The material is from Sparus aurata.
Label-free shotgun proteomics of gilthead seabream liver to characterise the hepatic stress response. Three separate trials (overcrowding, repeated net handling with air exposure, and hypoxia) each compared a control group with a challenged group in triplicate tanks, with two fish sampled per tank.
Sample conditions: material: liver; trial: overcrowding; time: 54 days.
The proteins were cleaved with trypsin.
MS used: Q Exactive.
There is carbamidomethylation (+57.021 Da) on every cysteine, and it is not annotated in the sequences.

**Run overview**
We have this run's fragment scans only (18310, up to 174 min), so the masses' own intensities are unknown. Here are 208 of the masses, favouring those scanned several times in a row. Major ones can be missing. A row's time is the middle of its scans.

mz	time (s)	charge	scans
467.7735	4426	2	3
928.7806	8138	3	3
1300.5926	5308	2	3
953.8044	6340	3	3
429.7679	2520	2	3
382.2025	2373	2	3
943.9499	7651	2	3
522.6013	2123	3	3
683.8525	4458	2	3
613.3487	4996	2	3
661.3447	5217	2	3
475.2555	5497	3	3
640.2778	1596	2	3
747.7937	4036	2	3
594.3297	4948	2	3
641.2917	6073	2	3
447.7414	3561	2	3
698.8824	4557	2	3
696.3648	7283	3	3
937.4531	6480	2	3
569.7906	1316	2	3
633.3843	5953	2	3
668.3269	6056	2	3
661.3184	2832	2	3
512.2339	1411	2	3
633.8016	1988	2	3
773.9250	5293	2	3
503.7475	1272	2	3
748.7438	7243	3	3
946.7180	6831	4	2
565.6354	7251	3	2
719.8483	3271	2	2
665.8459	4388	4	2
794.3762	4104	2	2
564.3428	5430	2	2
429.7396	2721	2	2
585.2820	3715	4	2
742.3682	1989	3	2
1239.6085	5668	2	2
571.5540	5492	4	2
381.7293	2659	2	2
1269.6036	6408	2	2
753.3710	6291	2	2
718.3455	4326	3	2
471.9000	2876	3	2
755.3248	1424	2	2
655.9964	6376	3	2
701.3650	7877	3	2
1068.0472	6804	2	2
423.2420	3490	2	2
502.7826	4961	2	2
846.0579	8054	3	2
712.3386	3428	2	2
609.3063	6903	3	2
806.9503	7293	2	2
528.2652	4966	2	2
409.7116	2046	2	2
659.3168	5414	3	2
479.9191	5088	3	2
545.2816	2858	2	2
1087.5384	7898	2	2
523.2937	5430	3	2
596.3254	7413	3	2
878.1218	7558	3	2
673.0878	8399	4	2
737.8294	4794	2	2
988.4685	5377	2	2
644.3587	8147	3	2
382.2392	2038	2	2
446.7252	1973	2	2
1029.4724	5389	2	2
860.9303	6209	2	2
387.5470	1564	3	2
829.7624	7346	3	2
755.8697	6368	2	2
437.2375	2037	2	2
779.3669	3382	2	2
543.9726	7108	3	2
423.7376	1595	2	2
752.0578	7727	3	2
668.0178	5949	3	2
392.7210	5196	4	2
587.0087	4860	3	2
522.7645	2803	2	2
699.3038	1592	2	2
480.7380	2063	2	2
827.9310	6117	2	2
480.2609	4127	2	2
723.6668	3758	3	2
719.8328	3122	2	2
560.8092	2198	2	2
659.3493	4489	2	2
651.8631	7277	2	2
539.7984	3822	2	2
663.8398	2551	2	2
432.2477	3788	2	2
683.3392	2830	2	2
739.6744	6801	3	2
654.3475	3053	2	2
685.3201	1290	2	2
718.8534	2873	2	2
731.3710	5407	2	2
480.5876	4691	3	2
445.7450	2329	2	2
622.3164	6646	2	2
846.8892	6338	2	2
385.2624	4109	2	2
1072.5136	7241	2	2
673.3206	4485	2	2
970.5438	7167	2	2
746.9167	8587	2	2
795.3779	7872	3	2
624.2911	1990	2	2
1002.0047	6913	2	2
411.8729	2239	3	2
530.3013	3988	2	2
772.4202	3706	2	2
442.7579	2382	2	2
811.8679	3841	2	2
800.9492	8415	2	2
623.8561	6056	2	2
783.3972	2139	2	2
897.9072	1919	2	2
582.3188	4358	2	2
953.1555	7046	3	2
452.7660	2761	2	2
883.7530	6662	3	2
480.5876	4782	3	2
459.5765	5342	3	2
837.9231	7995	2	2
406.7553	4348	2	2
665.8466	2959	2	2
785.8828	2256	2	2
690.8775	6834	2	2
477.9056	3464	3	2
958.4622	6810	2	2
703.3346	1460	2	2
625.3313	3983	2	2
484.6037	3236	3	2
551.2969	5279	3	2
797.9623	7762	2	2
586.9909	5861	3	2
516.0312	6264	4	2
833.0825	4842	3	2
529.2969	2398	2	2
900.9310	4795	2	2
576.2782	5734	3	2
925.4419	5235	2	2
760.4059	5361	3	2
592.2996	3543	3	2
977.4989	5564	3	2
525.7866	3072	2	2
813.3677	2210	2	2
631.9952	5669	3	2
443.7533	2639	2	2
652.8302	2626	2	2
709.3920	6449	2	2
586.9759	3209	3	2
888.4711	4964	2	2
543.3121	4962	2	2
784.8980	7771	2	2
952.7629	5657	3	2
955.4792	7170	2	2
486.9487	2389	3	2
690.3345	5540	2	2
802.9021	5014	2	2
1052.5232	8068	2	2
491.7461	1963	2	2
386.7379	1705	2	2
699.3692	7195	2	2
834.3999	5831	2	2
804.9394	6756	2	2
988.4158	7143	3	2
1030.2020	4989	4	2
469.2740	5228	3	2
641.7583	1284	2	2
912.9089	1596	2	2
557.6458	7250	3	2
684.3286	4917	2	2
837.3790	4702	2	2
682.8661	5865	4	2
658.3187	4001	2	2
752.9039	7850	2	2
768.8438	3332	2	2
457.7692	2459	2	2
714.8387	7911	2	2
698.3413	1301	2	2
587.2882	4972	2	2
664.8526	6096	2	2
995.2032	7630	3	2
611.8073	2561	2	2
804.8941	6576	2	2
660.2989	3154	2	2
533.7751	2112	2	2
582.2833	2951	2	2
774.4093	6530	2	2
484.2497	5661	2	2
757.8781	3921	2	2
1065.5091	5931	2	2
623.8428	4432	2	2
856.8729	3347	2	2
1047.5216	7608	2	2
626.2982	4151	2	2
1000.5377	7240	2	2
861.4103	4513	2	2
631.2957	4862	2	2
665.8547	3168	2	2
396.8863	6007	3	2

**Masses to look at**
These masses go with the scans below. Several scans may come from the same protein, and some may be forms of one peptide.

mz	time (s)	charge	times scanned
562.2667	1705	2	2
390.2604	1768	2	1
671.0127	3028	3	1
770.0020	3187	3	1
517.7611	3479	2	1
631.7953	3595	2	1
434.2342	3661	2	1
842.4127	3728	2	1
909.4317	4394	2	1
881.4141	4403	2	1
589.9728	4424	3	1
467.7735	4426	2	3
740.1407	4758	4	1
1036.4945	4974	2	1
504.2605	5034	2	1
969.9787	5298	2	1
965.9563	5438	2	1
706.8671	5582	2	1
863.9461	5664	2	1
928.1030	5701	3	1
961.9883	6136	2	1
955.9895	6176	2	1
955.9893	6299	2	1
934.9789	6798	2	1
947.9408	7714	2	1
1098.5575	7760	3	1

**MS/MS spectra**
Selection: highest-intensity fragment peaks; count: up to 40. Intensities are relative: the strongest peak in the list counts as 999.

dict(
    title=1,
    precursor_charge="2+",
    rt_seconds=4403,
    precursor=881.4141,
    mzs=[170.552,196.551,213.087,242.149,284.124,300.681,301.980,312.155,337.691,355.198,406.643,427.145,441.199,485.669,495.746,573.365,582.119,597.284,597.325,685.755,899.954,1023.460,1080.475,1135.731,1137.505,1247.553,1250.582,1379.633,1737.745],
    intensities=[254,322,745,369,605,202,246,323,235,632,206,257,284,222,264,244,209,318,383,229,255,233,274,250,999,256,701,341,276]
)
First choice: APDVEIGGPDVDTEGYK
Match probability: 90%
Peak identities: {"b_3": 284.124, "int(PDV)": 312.155, "int(PDVE)": 441.199, "y_5": 597.284, "y_9": 1023.460, "y_10": 1080.475, "y_11": 1137.505, "y_12": 1250.582, "y_13": 1379.633}

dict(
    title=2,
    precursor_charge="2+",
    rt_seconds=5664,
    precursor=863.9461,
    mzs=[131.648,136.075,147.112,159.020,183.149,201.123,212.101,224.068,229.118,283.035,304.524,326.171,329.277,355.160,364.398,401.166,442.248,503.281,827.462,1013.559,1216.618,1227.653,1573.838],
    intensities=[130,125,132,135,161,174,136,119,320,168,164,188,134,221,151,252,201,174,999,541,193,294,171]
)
First choice: VEGDVDVSVPNIEGGIK
Match probability: 90%
Peak identities: {"y_1": 147.112, "a_2": 201.123, "int(PN)": 212.101, "b_2": 229.118, "b_4": 401.166, "y_5": 503.281, "y_8": 827.462, "y_10": 1013.559, "y_12": 1227.653}

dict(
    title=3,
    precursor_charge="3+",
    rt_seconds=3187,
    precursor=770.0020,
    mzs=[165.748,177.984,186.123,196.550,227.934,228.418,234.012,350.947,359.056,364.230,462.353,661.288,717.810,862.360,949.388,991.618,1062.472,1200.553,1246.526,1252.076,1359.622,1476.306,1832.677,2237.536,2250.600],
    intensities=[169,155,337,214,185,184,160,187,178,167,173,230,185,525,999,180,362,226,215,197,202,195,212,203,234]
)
First choice: GANFGGTDHGGFQISGGSGEQGDR
Match probability: 60%
Peak identities: {"y_6": 661.288, "y_15-NH3++": 717.810, "y_9": 862.360, "y_10": 949.388, "y_11": 1062.472, "b_13": 1246.526, "b_14": 1359.622}

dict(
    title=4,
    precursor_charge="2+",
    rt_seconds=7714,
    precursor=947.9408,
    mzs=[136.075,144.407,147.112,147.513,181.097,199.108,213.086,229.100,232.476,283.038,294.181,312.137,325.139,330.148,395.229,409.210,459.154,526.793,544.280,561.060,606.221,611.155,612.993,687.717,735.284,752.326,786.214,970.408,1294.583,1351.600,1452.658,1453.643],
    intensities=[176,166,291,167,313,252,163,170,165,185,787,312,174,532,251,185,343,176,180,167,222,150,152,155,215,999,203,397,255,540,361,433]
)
First choice: MPTITGPNISMPDMDFK
Match probability: 99%
Peak identities: {"y_1": 147.112, "int(PT-H2O)": 181.097, "int(PT)": 199.108, "int(PD)": 213.086, "b_2": 229.100, "y_2": 294.181, "b_3-H2O": 312.137, "b_3": 330.148, "y_3": 409.210, "int(PDMD)": 459.154, "b_5": 544.280, "int(PDMDF)": 606.221, "y_6": 752.326, "y_8": 970.408, "y_11": 1294.583, "y_12": 1351.600, "y_13": 1452.658}

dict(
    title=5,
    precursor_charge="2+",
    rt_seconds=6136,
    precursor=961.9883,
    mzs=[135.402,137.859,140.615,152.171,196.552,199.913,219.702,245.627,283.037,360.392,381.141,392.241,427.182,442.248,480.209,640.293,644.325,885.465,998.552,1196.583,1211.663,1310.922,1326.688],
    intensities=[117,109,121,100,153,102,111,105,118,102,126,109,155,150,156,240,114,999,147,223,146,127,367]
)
First choice: VEGPDVDVNLPEANIDVK
Match probability: 60%
Peak identities: {"int(PDVD)": 427.182, "b_5-H2O": 480.209, "int(PDVDVN)": 640.293, "y_8": 885.465, "y_9": 998.552, "y_11": 1211.663, "y_12": 1326.688}

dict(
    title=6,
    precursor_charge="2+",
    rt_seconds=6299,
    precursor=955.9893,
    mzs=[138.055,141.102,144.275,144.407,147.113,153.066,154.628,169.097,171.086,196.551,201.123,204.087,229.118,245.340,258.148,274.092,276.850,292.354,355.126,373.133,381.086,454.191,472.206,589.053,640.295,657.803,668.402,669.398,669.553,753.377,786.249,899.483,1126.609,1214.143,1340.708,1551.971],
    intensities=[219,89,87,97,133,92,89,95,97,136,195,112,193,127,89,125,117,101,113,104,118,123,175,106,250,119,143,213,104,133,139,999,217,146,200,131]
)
First choice: VEGADVDVNLPEANIDIK
Match probability: 90%
Peak identities: {"y_1": 147.113, "a_2": 201.123, "b_2": 229.118, "a_3": 258.148, "int(EGAD)": 373.133, "b_5-H2O": 454.191, "b_5": 472.206, "int(PEANID)": 640.295, "y_8": 899.483, "y_10": 1126.609, "y_12": 1340.708}

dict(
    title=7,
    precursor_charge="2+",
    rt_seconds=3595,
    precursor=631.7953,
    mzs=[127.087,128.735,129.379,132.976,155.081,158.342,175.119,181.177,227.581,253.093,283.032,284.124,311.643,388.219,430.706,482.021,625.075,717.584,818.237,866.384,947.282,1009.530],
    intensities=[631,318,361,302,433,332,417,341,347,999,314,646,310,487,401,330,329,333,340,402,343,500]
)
First choice: GPEIDFESPSGK
Match probability: 65%
Peak identities: {"a_2": 127.087, "b_2": 155.081, "b_3": 284.124, "y_4": 388.219, "y_8": 866.384}

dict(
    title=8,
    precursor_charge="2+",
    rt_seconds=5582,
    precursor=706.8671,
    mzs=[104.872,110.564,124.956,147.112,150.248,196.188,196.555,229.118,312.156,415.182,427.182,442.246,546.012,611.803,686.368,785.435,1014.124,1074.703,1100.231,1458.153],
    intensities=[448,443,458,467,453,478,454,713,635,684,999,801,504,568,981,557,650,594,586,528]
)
First choice: ADIDVNVPDVDIK
Match probability: 90%
Peak identities: {"y_1": 147.112, "int(VPD)": 312.156, "b_4": 415.182, "int(PDVD)": 427.182, "y_6": 686.368, "y_7": 785.435}

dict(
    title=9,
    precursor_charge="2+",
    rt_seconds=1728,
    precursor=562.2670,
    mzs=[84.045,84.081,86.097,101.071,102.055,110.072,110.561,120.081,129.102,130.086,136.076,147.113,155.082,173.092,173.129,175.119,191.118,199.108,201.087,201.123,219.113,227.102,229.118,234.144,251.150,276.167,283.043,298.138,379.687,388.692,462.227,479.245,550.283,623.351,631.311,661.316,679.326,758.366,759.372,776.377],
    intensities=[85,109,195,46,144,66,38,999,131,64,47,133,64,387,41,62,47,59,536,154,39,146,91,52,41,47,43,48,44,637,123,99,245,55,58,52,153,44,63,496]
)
First choice: AEFPEAGSTSK
Match probability: 99%
Peak identities: {"immonium E-H2O": 84.045, "immonium K-NH3": 84.081, "immonium E": 102.055, "immonium F": 120.081, "y_1-H2O": 129.102, "y_1-NH3": 130.086, "y_1": 147.113, "a_2": 173.092, "int(PE-CO)": 199.108, "b_2": 201.087, "int(PE)": 227.102, "y_2": 234.144, "int(PEA)": 298.138, "y_8-H2O++": 379.687, "y_8++": 388.692, "y_9++": 462.227, "y_5": 479.245, "y_6": 550.283, "y_7-H2O": 661.316, "y_7": 679.326, "y_8-H2O": 758.366, "y_8": 776.377}

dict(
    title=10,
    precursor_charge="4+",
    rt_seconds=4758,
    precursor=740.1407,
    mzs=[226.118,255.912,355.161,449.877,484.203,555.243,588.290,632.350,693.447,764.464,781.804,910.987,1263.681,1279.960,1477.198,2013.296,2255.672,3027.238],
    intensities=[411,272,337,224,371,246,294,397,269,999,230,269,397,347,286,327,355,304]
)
First choice: AVAEPQEEAIVSEEIVPHHQPPPQVVK
Match probability: 60%
Peak identities: {"int(EPQ)": 355.161, "int(EPQE)": 484.203, "int(PQEEA)": 555.243, "y_11++": 632.350, "y_7": 764.464, "y_16++": 910.987, "y_11": 1263.681}

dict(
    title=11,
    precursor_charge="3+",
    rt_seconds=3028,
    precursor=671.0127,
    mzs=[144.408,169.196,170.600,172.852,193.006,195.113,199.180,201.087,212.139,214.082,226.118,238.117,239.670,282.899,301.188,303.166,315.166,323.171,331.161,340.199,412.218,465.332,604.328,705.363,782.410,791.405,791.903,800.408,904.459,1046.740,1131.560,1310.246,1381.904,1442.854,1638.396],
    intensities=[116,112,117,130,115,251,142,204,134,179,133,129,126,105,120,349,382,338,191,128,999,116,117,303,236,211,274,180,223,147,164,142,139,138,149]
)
First choice: SSGVVSIHHPEPVTATPPQA
Match probability: 90%
Peak identities: {"int(PP)": 195.113, "y_2-NH3": 201.087, "b_3-H2O": 214.082, "int(PQ)": 226.118, "a_4": 303.166, "y_3": 315.166, "int(PPQ)": 323.171, "b_4": 331.161, "y_4": 412.218, "b_14-H2O++": 705.363, "y_15++": 791.405, "y_15++ 13C": 791.903, "b_16++": 800.408, "b_9": 904.459}

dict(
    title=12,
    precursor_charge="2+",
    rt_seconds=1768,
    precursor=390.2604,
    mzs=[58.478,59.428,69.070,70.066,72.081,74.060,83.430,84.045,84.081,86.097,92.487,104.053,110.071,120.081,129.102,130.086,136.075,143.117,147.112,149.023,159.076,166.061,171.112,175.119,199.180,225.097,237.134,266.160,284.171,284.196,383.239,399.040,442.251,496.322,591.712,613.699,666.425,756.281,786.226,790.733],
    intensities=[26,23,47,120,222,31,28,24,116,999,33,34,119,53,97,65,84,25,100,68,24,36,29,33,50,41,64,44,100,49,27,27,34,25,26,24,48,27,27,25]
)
First choice: IGLIVHK
Match probability: 90%
Peak identities: {"immonium V": 72.081, "immonium K-NH3": 84.081, "immonium L/I": 86.097, "immonium H": 110.071, "y_1-H2O": 129.102, "y_1-NH3": 130.086, "a_2": 143.117, "y_1": 147.112, "b_2": 171.112, "int(VH)": 237.134, "y_2-H2O": 266.160, "y_2": 284.171, "b_3": 284.196, "y_3": 383.239, "y_4": 496.322, "y_6": 666.425}

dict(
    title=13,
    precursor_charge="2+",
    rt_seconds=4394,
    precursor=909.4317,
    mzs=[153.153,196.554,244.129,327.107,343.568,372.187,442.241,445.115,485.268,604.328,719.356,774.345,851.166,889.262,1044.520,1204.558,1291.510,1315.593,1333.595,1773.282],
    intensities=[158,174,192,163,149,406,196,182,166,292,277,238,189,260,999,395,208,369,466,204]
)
First choice: SGVQIECPEVDTEGGLK
Match probability: 99%
Peak identities: {"b_3": 244.129, "b_4": 372.187, "b_5": 485.268, "y_6": 604.328, "y_7": 719.356, "b_7": 774.345, "y_10": 1044.520, "y_11": 1204.558, "b_12": 1315.593, "y_12": 1333.595}

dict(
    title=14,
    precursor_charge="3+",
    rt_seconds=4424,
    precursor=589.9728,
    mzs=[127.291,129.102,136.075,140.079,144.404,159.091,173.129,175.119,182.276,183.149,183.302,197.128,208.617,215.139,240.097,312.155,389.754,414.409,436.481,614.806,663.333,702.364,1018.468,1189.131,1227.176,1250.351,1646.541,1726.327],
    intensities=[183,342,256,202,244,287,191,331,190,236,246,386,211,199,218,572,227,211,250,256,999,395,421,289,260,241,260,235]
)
First choice: ISELPPINSDHLGGYR
Match probability: 90%
Peak identities: {"immonium Y": 136.075, "a_2": 173.129, "y_1": 175.119, "b_3-H2O": 312.155, "y_11++": 614.806, "y_12++": 663.333, "y_6": 702.364, "y_9": 1018.468}

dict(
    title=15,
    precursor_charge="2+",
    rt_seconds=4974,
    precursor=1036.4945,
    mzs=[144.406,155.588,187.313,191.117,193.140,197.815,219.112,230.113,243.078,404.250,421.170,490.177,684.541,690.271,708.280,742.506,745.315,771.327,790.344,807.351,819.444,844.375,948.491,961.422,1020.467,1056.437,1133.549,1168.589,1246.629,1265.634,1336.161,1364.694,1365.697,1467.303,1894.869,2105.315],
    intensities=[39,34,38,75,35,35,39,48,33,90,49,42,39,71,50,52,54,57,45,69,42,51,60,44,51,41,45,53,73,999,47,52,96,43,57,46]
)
First choice: AFGTDSEVPGYETGGTVSGIK
Match probability: 90%
Peak identities: {"a_2": 191.117, "b_2": 219.112, "y_4": 404.250, "int(FGTD)": 421.170, "b_7-H2O": 690.271, "b_7": 708.280, "b_8": 807.351, "y_9": 819.444, "y_10": 948.491, "b_10": 961.422, "y_12": 1168.589, "y_13": 1265.634, "y_14": 1364.694}

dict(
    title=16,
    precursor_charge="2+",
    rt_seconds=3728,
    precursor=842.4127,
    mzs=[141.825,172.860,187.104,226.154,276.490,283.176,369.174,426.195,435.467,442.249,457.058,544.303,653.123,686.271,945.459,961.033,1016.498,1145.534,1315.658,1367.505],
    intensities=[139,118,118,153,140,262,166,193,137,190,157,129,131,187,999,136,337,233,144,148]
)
First choice: GPGVDIEAPGTGGGGSDLK
Match probability: 60%
Peak identities: {"int(PGVD)": 369.174, "b_5": 426.195, "y_11": 945.459, "y_12": 1016.498, "y_13": 1145.534}

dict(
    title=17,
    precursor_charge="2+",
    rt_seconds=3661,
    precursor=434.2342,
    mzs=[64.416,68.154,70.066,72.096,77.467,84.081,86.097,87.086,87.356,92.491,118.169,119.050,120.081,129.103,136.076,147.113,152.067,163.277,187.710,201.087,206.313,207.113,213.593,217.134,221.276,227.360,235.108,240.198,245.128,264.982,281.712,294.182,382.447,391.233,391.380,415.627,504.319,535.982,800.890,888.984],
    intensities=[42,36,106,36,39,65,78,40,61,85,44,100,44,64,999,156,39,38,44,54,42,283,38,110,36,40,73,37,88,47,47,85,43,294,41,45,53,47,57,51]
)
First choice: YAEIPFK
Match probability: 98%
Peak identities: {"immonium P": 70.066, "immonium K-NH3": 84.081, "immonium L/I": 86.097, "immonium F": 120.081, "y_1-H2O": 129.103, "immonium Y": 136.076, "y_1": 147.113, "int(AE)": 201.087, "a_2": 207.113, "int(PF-CO)": 217.134, "b_2": 235.108, "int(PF)": 245.128, "y_2": 294.182, "y_3": 391.233, "y_4": 504.319}

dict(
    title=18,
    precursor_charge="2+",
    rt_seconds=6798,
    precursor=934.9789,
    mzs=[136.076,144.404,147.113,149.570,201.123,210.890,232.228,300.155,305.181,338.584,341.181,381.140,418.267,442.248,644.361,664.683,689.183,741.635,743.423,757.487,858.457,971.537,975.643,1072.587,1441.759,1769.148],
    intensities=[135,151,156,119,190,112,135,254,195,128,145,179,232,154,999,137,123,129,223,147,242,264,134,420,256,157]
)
First choice: ADIEGPDVTIDVPEIGTK
Match probability: 99%
Peak identities: {"y_1": 147.113, "int(VT)": 201.123, "b_3": 300.155, "y_3": 305.181, "y_4": 418.267, "y_6": 644.361, "y_7": 743.423, "y_8": 858.457, "y_9": 971.537, "y_10": 1072.587}

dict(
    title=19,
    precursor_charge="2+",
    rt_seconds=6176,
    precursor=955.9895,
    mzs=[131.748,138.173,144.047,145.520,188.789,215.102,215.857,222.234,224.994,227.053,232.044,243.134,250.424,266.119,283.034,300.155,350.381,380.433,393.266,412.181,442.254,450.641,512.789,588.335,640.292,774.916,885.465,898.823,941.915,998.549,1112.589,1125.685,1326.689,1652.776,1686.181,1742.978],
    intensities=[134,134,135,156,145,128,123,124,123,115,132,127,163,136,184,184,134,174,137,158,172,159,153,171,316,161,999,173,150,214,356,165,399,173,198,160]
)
First choice: LEGADVDVNLPEANIDVK
Match probability: 90%
Peak identities: {"b_2": 243.134, "b_3": 300.155, "int(PEAN)": 412.181, "y_5": 588.335, "int(PEANID)": 640.292, "y_8": 885.465, "y_9": 998.549, "y_10": 1112.589, "y_12": 1326.689}

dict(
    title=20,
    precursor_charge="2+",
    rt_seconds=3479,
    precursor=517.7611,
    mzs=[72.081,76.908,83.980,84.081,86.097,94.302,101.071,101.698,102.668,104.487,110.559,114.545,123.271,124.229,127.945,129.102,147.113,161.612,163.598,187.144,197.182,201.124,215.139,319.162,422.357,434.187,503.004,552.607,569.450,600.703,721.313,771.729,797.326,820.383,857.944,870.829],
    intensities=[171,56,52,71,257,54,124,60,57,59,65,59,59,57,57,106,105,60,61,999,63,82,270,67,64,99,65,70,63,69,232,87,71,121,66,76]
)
First choice: TLVTWDGDK
Match probability: 99%
Peak identities: {"immonium V": 72.081, "immonium K-NH3": 84.081, "immonium L/I": 86.097, "y_1-H2O": 129.102, "y_1": 147.113, "a_2": 187.144, "int(VT)": 201.124, "b_2": 215.139, "y_3": 319.162, "y_4": 434.187, "y_6": 721.313, "y_7": 820.383}

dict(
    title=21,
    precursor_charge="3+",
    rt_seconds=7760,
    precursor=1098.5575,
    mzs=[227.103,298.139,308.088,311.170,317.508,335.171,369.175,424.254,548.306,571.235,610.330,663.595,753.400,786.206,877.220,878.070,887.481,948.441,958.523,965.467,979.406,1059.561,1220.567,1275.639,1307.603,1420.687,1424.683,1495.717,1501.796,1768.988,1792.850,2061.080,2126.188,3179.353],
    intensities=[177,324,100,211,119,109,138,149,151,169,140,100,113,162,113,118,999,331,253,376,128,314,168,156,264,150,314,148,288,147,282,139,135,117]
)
First choice: GPNVNTEGPVPNVILPEAASDYTAPEINSSIK
Match probability: 90%
Peak identities: {"int(PE)": 227.103, "int(PEA)": 298.139, "int(PNV)": 311.170, "int(PEAA)": 369.175, "int(PNVI)": 424.254, "y_5": 548.306, "int(PEAASD)": 571.235, "y_8": 887.481, "b_10-NH3": 948.441, "y_9": 958.523, "b_10": 965.467, "y_10": 1059.561, "b_13": 1275.639, "y_13": 1424.683, "y_14": 1495.717, "b_15": 1501.796, "y_17": 1792.850}

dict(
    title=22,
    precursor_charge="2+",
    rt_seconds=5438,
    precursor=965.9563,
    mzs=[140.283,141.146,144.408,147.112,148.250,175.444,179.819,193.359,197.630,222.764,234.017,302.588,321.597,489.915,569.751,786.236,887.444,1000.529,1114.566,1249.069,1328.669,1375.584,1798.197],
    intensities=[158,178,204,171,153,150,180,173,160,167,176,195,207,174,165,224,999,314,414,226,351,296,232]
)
First choice: MEGADVDVNLPEANIDTK
Match probability: 90%
Peak identities: {"y_1": 147.112, "y_8": 887.444, "y_9": 1000.529, "y_10": 1114.566, "y_12": 1328.669}

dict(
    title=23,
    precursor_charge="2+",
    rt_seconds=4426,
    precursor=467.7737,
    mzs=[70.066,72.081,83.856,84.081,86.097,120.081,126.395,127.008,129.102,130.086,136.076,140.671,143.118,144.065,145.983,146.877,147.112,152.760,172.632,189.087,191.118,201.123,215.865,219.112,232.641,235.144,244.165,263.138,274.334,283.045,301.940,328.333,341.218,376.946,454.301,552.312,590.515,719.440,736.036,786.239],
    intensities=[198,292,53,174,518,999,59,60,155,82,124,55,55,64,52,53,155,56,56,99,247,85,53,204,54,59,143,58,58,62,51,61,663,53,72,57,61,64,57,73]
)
First choice: not identified

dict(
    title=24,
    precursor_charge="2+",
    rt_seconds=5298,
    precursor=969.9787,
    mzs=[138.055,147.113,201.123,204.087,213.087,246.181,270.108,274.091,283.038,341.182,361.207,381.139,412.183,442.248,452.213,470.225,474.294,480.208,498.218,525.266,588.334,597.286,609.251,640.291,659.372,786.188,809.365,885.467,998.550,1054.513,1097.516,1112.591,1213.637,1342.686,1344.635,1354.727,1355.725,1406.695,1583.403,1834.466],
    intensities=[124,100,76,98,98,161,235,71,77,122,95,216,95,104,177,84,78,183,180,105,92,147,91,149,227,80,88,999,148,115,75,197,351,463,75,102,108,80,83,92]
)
First choice: VEGPDVETNLPEANIDVK
Match probability: 90%
Peak identities: {"y_1": 147.113, "a_2": 201.123, "int(PD)": 213.087, "y_2": 246.181, "int(GPD)": 270.108, "y_3": 361.207, "int(PEAN)": 412.183, "a_5": 470.225, "y_4": 474.294, "b_5-H2O": 480.208, "b_5": 498.218, "int(PEANI)": 525.266, "y_5": 588.334, "b_6": 597.286, "int(PEANID)": 640.291, "y_6": 659.372, "b_8-H2O": 809.365, "y_8": 885.467, "y_9": 998.550, "b_10": 1054.513, "y_10": 1112.591, "y_11": 1213.637, "y_12": 1342.686}

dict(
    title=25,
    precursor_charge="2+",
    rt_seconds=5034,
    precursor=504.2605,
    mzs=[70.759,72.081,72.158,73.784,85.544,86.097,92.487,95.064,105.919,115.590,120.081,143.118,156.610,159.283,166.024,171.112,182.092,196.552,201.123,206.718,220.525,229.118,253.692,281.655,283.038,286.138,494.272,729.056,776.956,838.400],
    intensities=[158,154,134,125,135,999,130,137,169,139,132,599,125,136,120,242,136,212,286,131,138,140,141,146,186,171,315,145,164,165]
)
First choice: GLDIDFATR
Match probability: 90%
Peak identities: {"immonium L/I": 86.097, "immonium F": 120.081, "a_2": 143.118, "b_2": 171.112, "int(LD-CO)": 201.123, "int(LD)": 229.118, "b_3": 286.138, "y_4": 494.272}

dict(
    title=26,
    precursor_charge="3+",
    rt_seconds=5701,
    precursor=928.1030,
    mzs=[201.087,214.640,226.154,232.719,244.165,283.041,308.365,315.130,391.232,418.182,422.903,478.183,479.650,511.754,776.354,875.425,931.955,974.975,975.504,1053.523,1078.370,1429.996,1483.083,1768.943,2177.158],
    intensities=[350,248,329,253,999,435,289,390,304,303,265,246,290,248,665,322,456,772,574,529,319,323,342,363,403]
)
First choice: GGAEFDTGVSGGSASGGLHYPEGTVTFPK
Match probability: 60%
Peak identities: {"y_2-H2O": 226.154, "y_2": 244.165, "b_4": 315.130, "y_3": 391.232, "y_20++": 974.975, "y_9": 975.504}

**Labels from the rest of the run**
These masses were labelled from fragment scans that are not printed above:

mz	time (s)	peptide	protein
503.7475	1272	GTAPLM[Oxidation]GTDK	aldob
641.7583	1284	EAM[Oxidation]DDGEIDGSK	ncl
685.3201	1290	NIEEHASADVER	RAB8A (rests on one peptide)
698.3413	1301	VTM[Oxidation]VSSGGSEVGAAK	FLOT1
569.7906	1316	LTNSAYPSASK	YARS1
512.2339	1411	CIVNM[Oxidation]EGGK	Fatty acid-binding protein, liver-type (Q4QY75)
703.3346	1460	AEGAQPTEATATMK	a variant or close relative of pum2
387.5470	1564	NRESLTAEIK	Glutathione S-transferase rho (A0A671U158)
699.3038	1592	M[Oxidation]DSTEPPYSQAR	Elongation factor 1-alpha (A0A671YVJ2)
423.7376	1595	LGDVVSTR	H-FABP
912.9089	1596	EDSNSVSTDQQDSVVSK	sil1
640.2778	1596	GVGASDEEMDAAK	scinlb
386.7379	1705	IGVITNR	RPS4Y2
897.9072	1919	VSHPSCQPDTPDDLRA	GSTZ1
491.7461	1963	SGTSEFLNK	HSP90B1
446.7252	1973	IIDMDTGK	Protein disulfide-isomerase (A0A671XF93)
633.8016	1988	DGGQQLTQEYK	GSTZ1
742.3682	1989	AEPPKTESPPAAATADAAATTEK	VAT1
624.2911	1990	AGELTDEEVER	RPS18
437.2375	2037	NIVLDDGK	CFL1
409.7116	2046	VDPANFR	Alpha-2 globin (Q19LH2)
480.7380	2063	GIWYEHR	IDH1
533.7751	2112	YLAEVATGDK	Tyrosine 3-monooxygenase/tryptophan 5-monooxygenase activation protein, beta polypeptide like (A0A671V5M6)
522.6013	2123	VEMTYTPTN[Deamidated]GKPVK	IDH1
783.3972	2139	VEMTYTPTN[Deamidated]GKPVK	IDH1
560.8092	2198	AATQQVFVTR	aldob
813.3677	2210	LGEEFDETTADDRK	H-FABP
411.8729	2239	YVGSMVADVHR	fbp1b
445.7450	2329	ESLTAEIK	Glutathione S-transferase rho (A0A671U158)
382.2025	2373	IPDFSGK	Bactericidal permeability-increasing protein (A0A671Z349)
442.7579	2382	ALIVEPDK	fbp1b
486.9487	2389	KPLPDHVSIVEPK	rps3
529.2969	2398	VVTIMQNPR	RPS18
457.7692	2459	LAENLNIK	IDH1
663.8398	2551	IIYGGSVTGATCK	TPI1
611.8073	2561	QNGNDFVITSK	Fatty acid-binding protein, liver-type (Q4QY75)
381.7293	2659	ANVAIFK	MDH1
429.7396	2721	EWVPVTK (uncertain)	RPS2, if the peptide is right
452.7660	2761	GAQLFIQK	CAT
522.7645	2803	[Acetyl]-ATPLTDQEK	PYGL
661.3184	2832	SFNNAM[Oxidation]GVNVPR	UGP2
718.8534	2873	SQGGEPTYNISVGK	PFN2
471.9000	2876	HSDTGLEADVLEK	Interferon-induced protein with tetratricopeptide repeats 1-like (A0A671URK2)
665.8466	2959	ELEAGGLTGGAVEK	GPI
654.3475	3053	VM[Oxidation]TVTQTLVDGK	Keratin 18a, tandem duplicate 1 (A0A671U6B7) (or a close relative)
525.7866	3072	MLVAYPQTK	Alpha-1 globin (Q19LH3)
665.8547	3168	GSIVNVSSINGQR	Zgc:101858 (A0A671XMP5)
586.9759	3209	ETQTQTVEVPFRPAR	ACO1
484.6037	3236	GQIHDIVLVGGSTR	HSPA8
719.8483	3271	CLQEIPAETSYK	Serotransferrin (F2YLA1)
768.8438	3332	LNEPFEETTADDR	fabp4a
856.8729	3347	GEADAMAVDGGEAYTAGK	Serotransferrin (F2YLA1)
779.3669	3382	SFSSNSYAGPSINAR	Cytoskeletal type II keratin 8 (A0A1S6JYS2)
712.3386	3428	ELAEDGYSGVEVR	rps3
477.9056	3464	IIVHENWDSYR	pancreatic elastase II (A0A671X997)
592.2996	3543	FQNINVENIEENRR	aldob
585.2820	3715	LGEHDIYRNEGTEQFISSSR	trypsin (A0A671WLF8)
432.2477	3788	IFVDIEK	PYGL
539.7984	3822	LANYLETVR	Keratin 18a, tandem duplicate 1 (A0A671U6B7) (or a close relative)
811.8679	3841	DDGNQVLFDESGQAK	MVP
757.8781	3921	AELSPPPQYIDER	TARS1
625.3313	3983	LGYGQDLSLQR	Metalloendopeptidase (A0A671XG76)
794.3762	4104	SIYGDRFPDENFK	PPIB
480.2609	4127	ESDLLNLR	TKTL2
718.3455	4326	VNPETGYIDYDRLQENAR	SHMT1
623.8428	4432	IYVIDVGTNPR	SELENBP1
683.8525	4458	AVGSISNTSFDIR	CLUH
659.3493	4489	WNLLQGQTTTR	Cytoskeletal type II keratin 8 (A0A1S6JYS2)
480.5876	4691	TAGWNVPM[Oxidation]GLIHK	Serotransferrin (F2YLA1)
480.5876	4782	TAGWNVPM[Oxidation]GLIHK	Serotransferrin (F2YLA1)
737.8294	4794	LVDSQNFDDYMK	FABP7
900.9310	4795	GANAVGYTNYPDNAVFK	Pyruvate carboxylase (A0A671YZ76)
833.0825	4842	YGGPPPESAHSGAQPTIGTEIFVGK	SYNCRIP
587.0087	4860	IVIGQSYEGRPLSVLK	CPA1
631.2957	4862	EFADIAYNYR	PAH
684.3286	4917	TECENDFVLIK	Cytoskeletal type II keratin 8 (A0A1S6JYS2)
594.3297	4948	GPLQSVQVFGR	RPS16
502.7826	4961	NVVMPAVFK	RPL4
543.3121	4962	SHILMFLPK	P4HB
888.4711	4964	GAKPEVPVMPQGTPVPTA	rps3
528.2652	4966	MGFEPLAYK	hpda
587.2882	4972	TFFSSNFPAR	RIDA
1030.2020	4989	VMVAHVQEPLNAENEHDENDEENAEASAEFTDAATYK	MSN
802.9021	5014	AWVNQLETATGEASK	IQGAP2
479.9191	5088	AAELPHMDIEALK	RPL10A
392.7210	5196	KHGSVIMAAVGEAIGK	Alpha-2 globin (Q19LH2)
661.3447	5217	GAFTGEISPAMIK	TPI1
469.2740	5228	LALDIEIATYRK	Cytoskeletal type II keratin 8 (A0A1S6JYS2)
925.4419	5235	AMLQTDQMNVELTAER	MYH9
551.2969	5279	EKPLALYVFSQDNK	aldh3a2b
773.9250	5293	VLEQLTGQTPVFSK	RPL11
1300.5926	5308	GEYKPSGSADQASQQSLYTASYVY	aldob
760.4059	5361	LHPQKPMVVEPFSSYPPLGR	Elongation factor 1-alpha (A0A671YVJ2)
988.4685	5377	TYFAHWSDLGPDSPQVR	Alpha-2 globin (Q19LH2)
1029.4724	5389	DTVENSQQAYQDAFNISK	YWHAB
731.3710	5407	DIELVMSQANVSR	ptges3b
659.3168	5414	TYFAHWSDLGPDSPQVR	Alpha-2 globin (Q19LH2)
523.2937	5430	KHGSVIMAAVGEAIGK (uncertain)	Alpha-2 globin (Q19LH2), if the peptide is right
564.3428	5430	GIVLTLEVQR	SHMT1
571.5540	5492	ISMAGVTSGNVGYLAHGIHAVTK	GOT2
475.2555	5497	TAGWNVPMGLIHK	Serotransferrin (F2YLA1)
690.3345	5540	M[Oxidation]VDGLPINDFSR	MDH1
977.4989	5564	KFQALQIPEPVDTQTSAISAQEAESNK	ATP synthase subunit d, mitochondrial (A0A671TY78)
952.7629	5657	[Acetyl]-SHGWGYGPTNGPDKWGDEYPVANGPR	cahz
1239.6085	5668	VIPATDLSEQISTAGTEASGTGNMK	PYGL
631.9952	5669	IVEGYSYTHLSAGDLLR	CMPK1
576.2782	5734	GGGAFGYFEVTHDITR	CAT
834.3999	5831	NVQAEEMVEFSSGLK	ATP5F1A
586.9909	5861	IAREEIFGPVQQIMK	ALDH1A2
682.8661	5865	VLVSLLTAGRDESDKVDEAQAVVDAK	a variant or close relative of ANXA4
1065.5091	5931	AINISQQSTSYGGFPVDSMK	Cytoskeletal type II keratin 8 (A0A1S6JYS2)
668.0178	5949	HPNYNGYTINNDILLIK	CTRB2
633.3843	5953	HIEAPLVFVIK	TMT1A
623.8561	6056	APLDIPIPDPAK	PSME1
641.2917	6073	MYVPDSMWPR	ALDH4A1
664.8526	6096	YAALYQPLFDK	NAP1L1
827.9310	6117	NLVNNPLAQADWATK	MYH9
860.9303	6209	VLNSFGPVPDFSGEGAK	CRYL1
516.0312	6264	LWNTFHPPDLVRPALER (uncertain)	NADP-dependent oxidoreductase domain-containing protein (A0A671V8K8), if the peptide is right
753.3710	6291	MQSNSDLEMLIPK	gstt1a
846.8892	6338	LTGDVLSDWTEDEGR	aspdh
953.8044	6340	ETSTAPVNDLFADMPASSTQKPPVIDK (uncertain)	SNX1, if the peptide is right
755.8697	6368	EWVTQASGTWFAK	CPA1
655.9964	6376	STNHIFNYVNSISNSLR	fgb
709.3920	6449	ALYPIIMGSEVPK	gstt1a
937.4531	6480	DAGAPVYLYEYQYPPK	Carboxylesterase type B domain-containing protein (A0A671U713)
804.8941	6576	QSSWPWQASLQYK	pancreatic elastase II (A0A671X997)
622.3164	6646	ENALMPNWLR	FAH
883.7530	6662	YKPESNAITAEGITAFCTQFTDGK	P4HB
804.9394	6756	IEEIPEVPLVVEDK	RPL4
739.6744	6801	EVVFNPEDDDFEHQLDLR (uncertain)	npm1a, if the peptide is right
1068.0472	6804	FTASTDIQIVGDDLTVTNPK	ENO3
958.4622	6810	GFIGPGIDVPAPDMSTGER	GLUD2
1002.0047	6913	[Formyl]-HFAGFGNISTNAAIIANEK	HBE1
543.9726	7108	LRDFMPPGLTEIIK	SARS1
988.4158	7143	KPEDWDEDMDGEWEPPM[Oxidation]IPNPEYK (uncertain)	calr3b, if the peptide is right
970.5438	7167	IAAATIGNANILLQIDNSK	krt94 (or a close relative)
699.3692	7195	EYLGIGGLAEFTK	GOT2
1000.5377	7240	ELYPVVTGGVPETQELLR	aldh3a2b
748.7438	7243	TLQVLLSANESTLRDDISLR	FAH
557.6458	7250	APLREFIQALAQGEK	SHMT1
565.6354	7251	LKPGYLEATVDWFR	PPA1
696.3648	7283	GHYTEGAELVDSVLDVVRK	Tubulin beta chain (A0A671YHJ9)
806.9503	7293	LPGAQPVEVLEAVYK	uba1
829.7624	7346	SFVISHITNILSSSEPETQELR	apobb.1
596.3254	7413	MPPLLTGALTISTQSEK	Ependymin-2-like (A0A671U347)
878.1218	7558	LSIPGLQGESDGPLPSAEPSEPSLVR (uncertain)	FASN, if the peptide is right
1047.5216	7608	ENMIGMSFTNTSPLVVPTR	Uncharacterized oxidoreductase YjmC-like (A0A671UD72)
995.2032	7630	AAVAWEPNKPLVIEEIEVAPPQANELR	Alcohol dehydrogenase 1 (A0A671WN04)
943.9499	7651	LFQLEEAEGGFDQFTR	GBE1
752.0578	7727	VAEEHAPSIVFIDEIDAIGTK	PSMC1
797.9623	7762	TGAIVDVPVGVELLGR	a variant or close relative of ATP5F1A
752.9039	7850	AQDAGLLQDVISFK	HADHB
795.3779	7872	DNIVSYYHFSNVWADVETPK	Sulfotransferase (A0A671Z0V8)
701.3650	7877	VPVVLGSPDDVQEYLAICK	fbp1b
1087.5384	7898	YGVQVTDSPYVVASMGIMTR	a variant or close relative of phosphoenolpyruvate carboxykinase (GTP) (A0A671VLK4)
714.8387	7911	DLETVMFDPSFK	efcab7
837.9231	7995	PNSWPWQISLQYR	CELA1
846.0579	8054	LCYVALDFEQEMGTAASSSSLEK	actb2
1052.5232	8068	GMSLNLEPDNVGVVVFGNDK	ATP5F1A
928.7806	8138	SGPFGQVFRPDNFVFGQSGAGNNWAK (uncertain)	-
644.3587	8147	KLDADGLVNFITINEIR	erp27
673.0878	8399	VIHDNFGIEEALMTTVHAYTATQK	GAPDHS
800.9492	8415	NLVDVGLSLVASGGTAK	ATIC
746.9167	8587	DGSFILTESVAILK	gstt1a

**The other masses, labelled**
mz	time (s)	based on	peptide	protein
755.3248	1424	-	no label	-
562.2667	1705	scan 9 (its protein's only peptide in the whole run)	AEFPEAGSTSK	Protein S100-G-like (A0A671W8K6) (rests on one peptide)
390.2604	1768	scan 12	IGLIVHK	HOGA1
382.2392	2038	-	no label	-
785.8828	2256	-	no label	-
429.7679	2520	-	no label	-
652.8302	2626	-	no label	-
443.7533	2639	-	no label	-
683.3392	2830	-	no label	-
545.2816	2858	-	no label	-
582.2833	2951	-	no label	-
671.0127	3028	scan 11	SSGVVSIHHPEPVTATPPQA	SLC25A12
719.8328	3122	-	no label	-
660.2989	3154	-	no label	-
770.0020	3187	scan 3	GANFGGTDHGGFQISGGSGEQGDR (uncertain)	AHNAK, if the peptide is right
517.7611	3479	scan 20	TLVTWDGDK	RBP2
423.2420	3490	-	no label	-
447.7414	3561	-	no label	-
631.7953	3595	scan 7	GPEIDFESPSGK (uncertain)	AHNAK, if the peptide is right
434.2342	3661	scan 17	YAEIPFK	HOGA1
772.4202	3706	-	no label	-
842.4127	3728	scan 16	GPGVDIEAPGTGGGGSDLK (uncertain)	AHNAK, if the peptide is right
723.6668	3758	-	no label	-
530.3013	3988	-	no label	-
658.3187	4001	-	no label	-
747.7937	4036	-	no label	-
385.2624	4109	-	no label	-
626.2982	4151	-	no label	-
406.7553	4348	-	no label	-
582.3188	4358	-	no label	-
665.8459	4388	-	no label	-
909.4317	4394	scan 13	SGVQIECPEVDTEGGLK	AHNAK
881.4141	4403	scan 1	APDVEIGGPDVDTEGYK	AHNAK
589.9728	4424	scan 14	ISELPPINSDHLGGYR	SLC25A12
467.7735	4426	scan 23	no label	-
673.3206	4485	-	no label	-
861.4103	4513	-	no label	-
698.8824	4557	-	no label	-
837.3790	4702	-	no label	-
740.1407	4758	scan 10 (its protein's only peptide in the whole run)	AVAEPQEEAIVSEEIVPHHQPPPQVVK (uncertain)	Uncharacterized protein (A0A671V834), if the peptide is right (rests on one peptide)
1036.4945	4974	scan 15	AFGTDSEVPGYETGGTVSGIK	AHNAK
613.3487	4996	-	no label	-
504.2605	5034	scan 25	GLDIDFATR	RBP2
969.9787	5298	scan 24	VEGPDVETNLPEANIDVK	AHNAK
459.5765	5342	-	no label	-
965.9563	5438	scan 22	MEGADVDVNLPEANIDTK	AHNAK
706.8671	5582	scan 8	ADIDVNVPDVDIK	AHNAK
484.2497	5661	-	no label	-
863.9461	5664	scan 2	VEGDVDVSVPNIEGGIK	AHNAK
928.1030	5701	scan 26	GGAEFDTGVSGGSASGGLHYPEGTVTFPK (uncertain)	AHNAK, if the peptide is right
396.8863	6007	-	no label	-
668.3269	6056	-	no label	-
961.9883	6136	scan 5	VEGPDVDVNLPEANIDVK (uncertain)	AHNAK, if the peptide is right
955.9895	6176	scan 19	LEGADVDVNLPEANIDVK	AHNAK
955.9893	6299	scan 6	VEGADVDVNLPEANIDIK	AHNAK
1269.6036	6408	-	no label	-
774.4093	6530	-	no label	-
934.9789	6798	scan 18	ADIEGPDVTIDVPEIGTK	AHNAK
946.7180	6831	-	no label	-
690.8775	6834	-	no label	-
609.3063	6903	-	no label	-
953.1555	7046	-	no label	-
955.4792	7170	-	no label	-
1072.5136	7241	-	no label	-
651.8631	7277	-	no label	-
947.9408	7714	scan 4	MPTITGPNISMPDMDFK	AHNAK
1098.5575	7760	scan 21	GPNVNTEGPVPNVILPEAASDYTAPEINSSIK	AHNAK
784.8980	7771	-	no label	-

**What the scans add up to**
- Scans 1, 2, 4, 6, 8, 13, 15, 18, 19, 21, 22 and 24: 12 peptides of AHNAK nucleoprotein (AHNAK, A0A671VWS5). These scans cover residues 385-405, 454-485, 625-641, 737-753, 773-790, 1235-1252, 1639-1656, 1877-1894, 2040-2056, 2365-2377, 2908-2925 and 3526-3542 of its 6582 residues. Scans 3, 5, 7, 16 and 26 may belong here too.
- Scans 11 and 14: 2 peptides of Solute carrier family 25 member 12 (SLC25A12, A0A671Z363). These scans cover residues 626-641 and 663-682 of its 682 residues.
- Scans 12 and 17: 2 peptides of 4-hydroxy-2-oxoglutarate aldolase, mitochondrial (HOGA1, A0A671WT36). These scans cover residues 65-71 and 206-212 of its 328 residues.
- Scans 20 and 25: 2 peptides of Cellular retinoic acid-binding protein 1 (RBP2, A0A185NW17). These scans cover residues 23-31 and 85-93 of its 135 residues.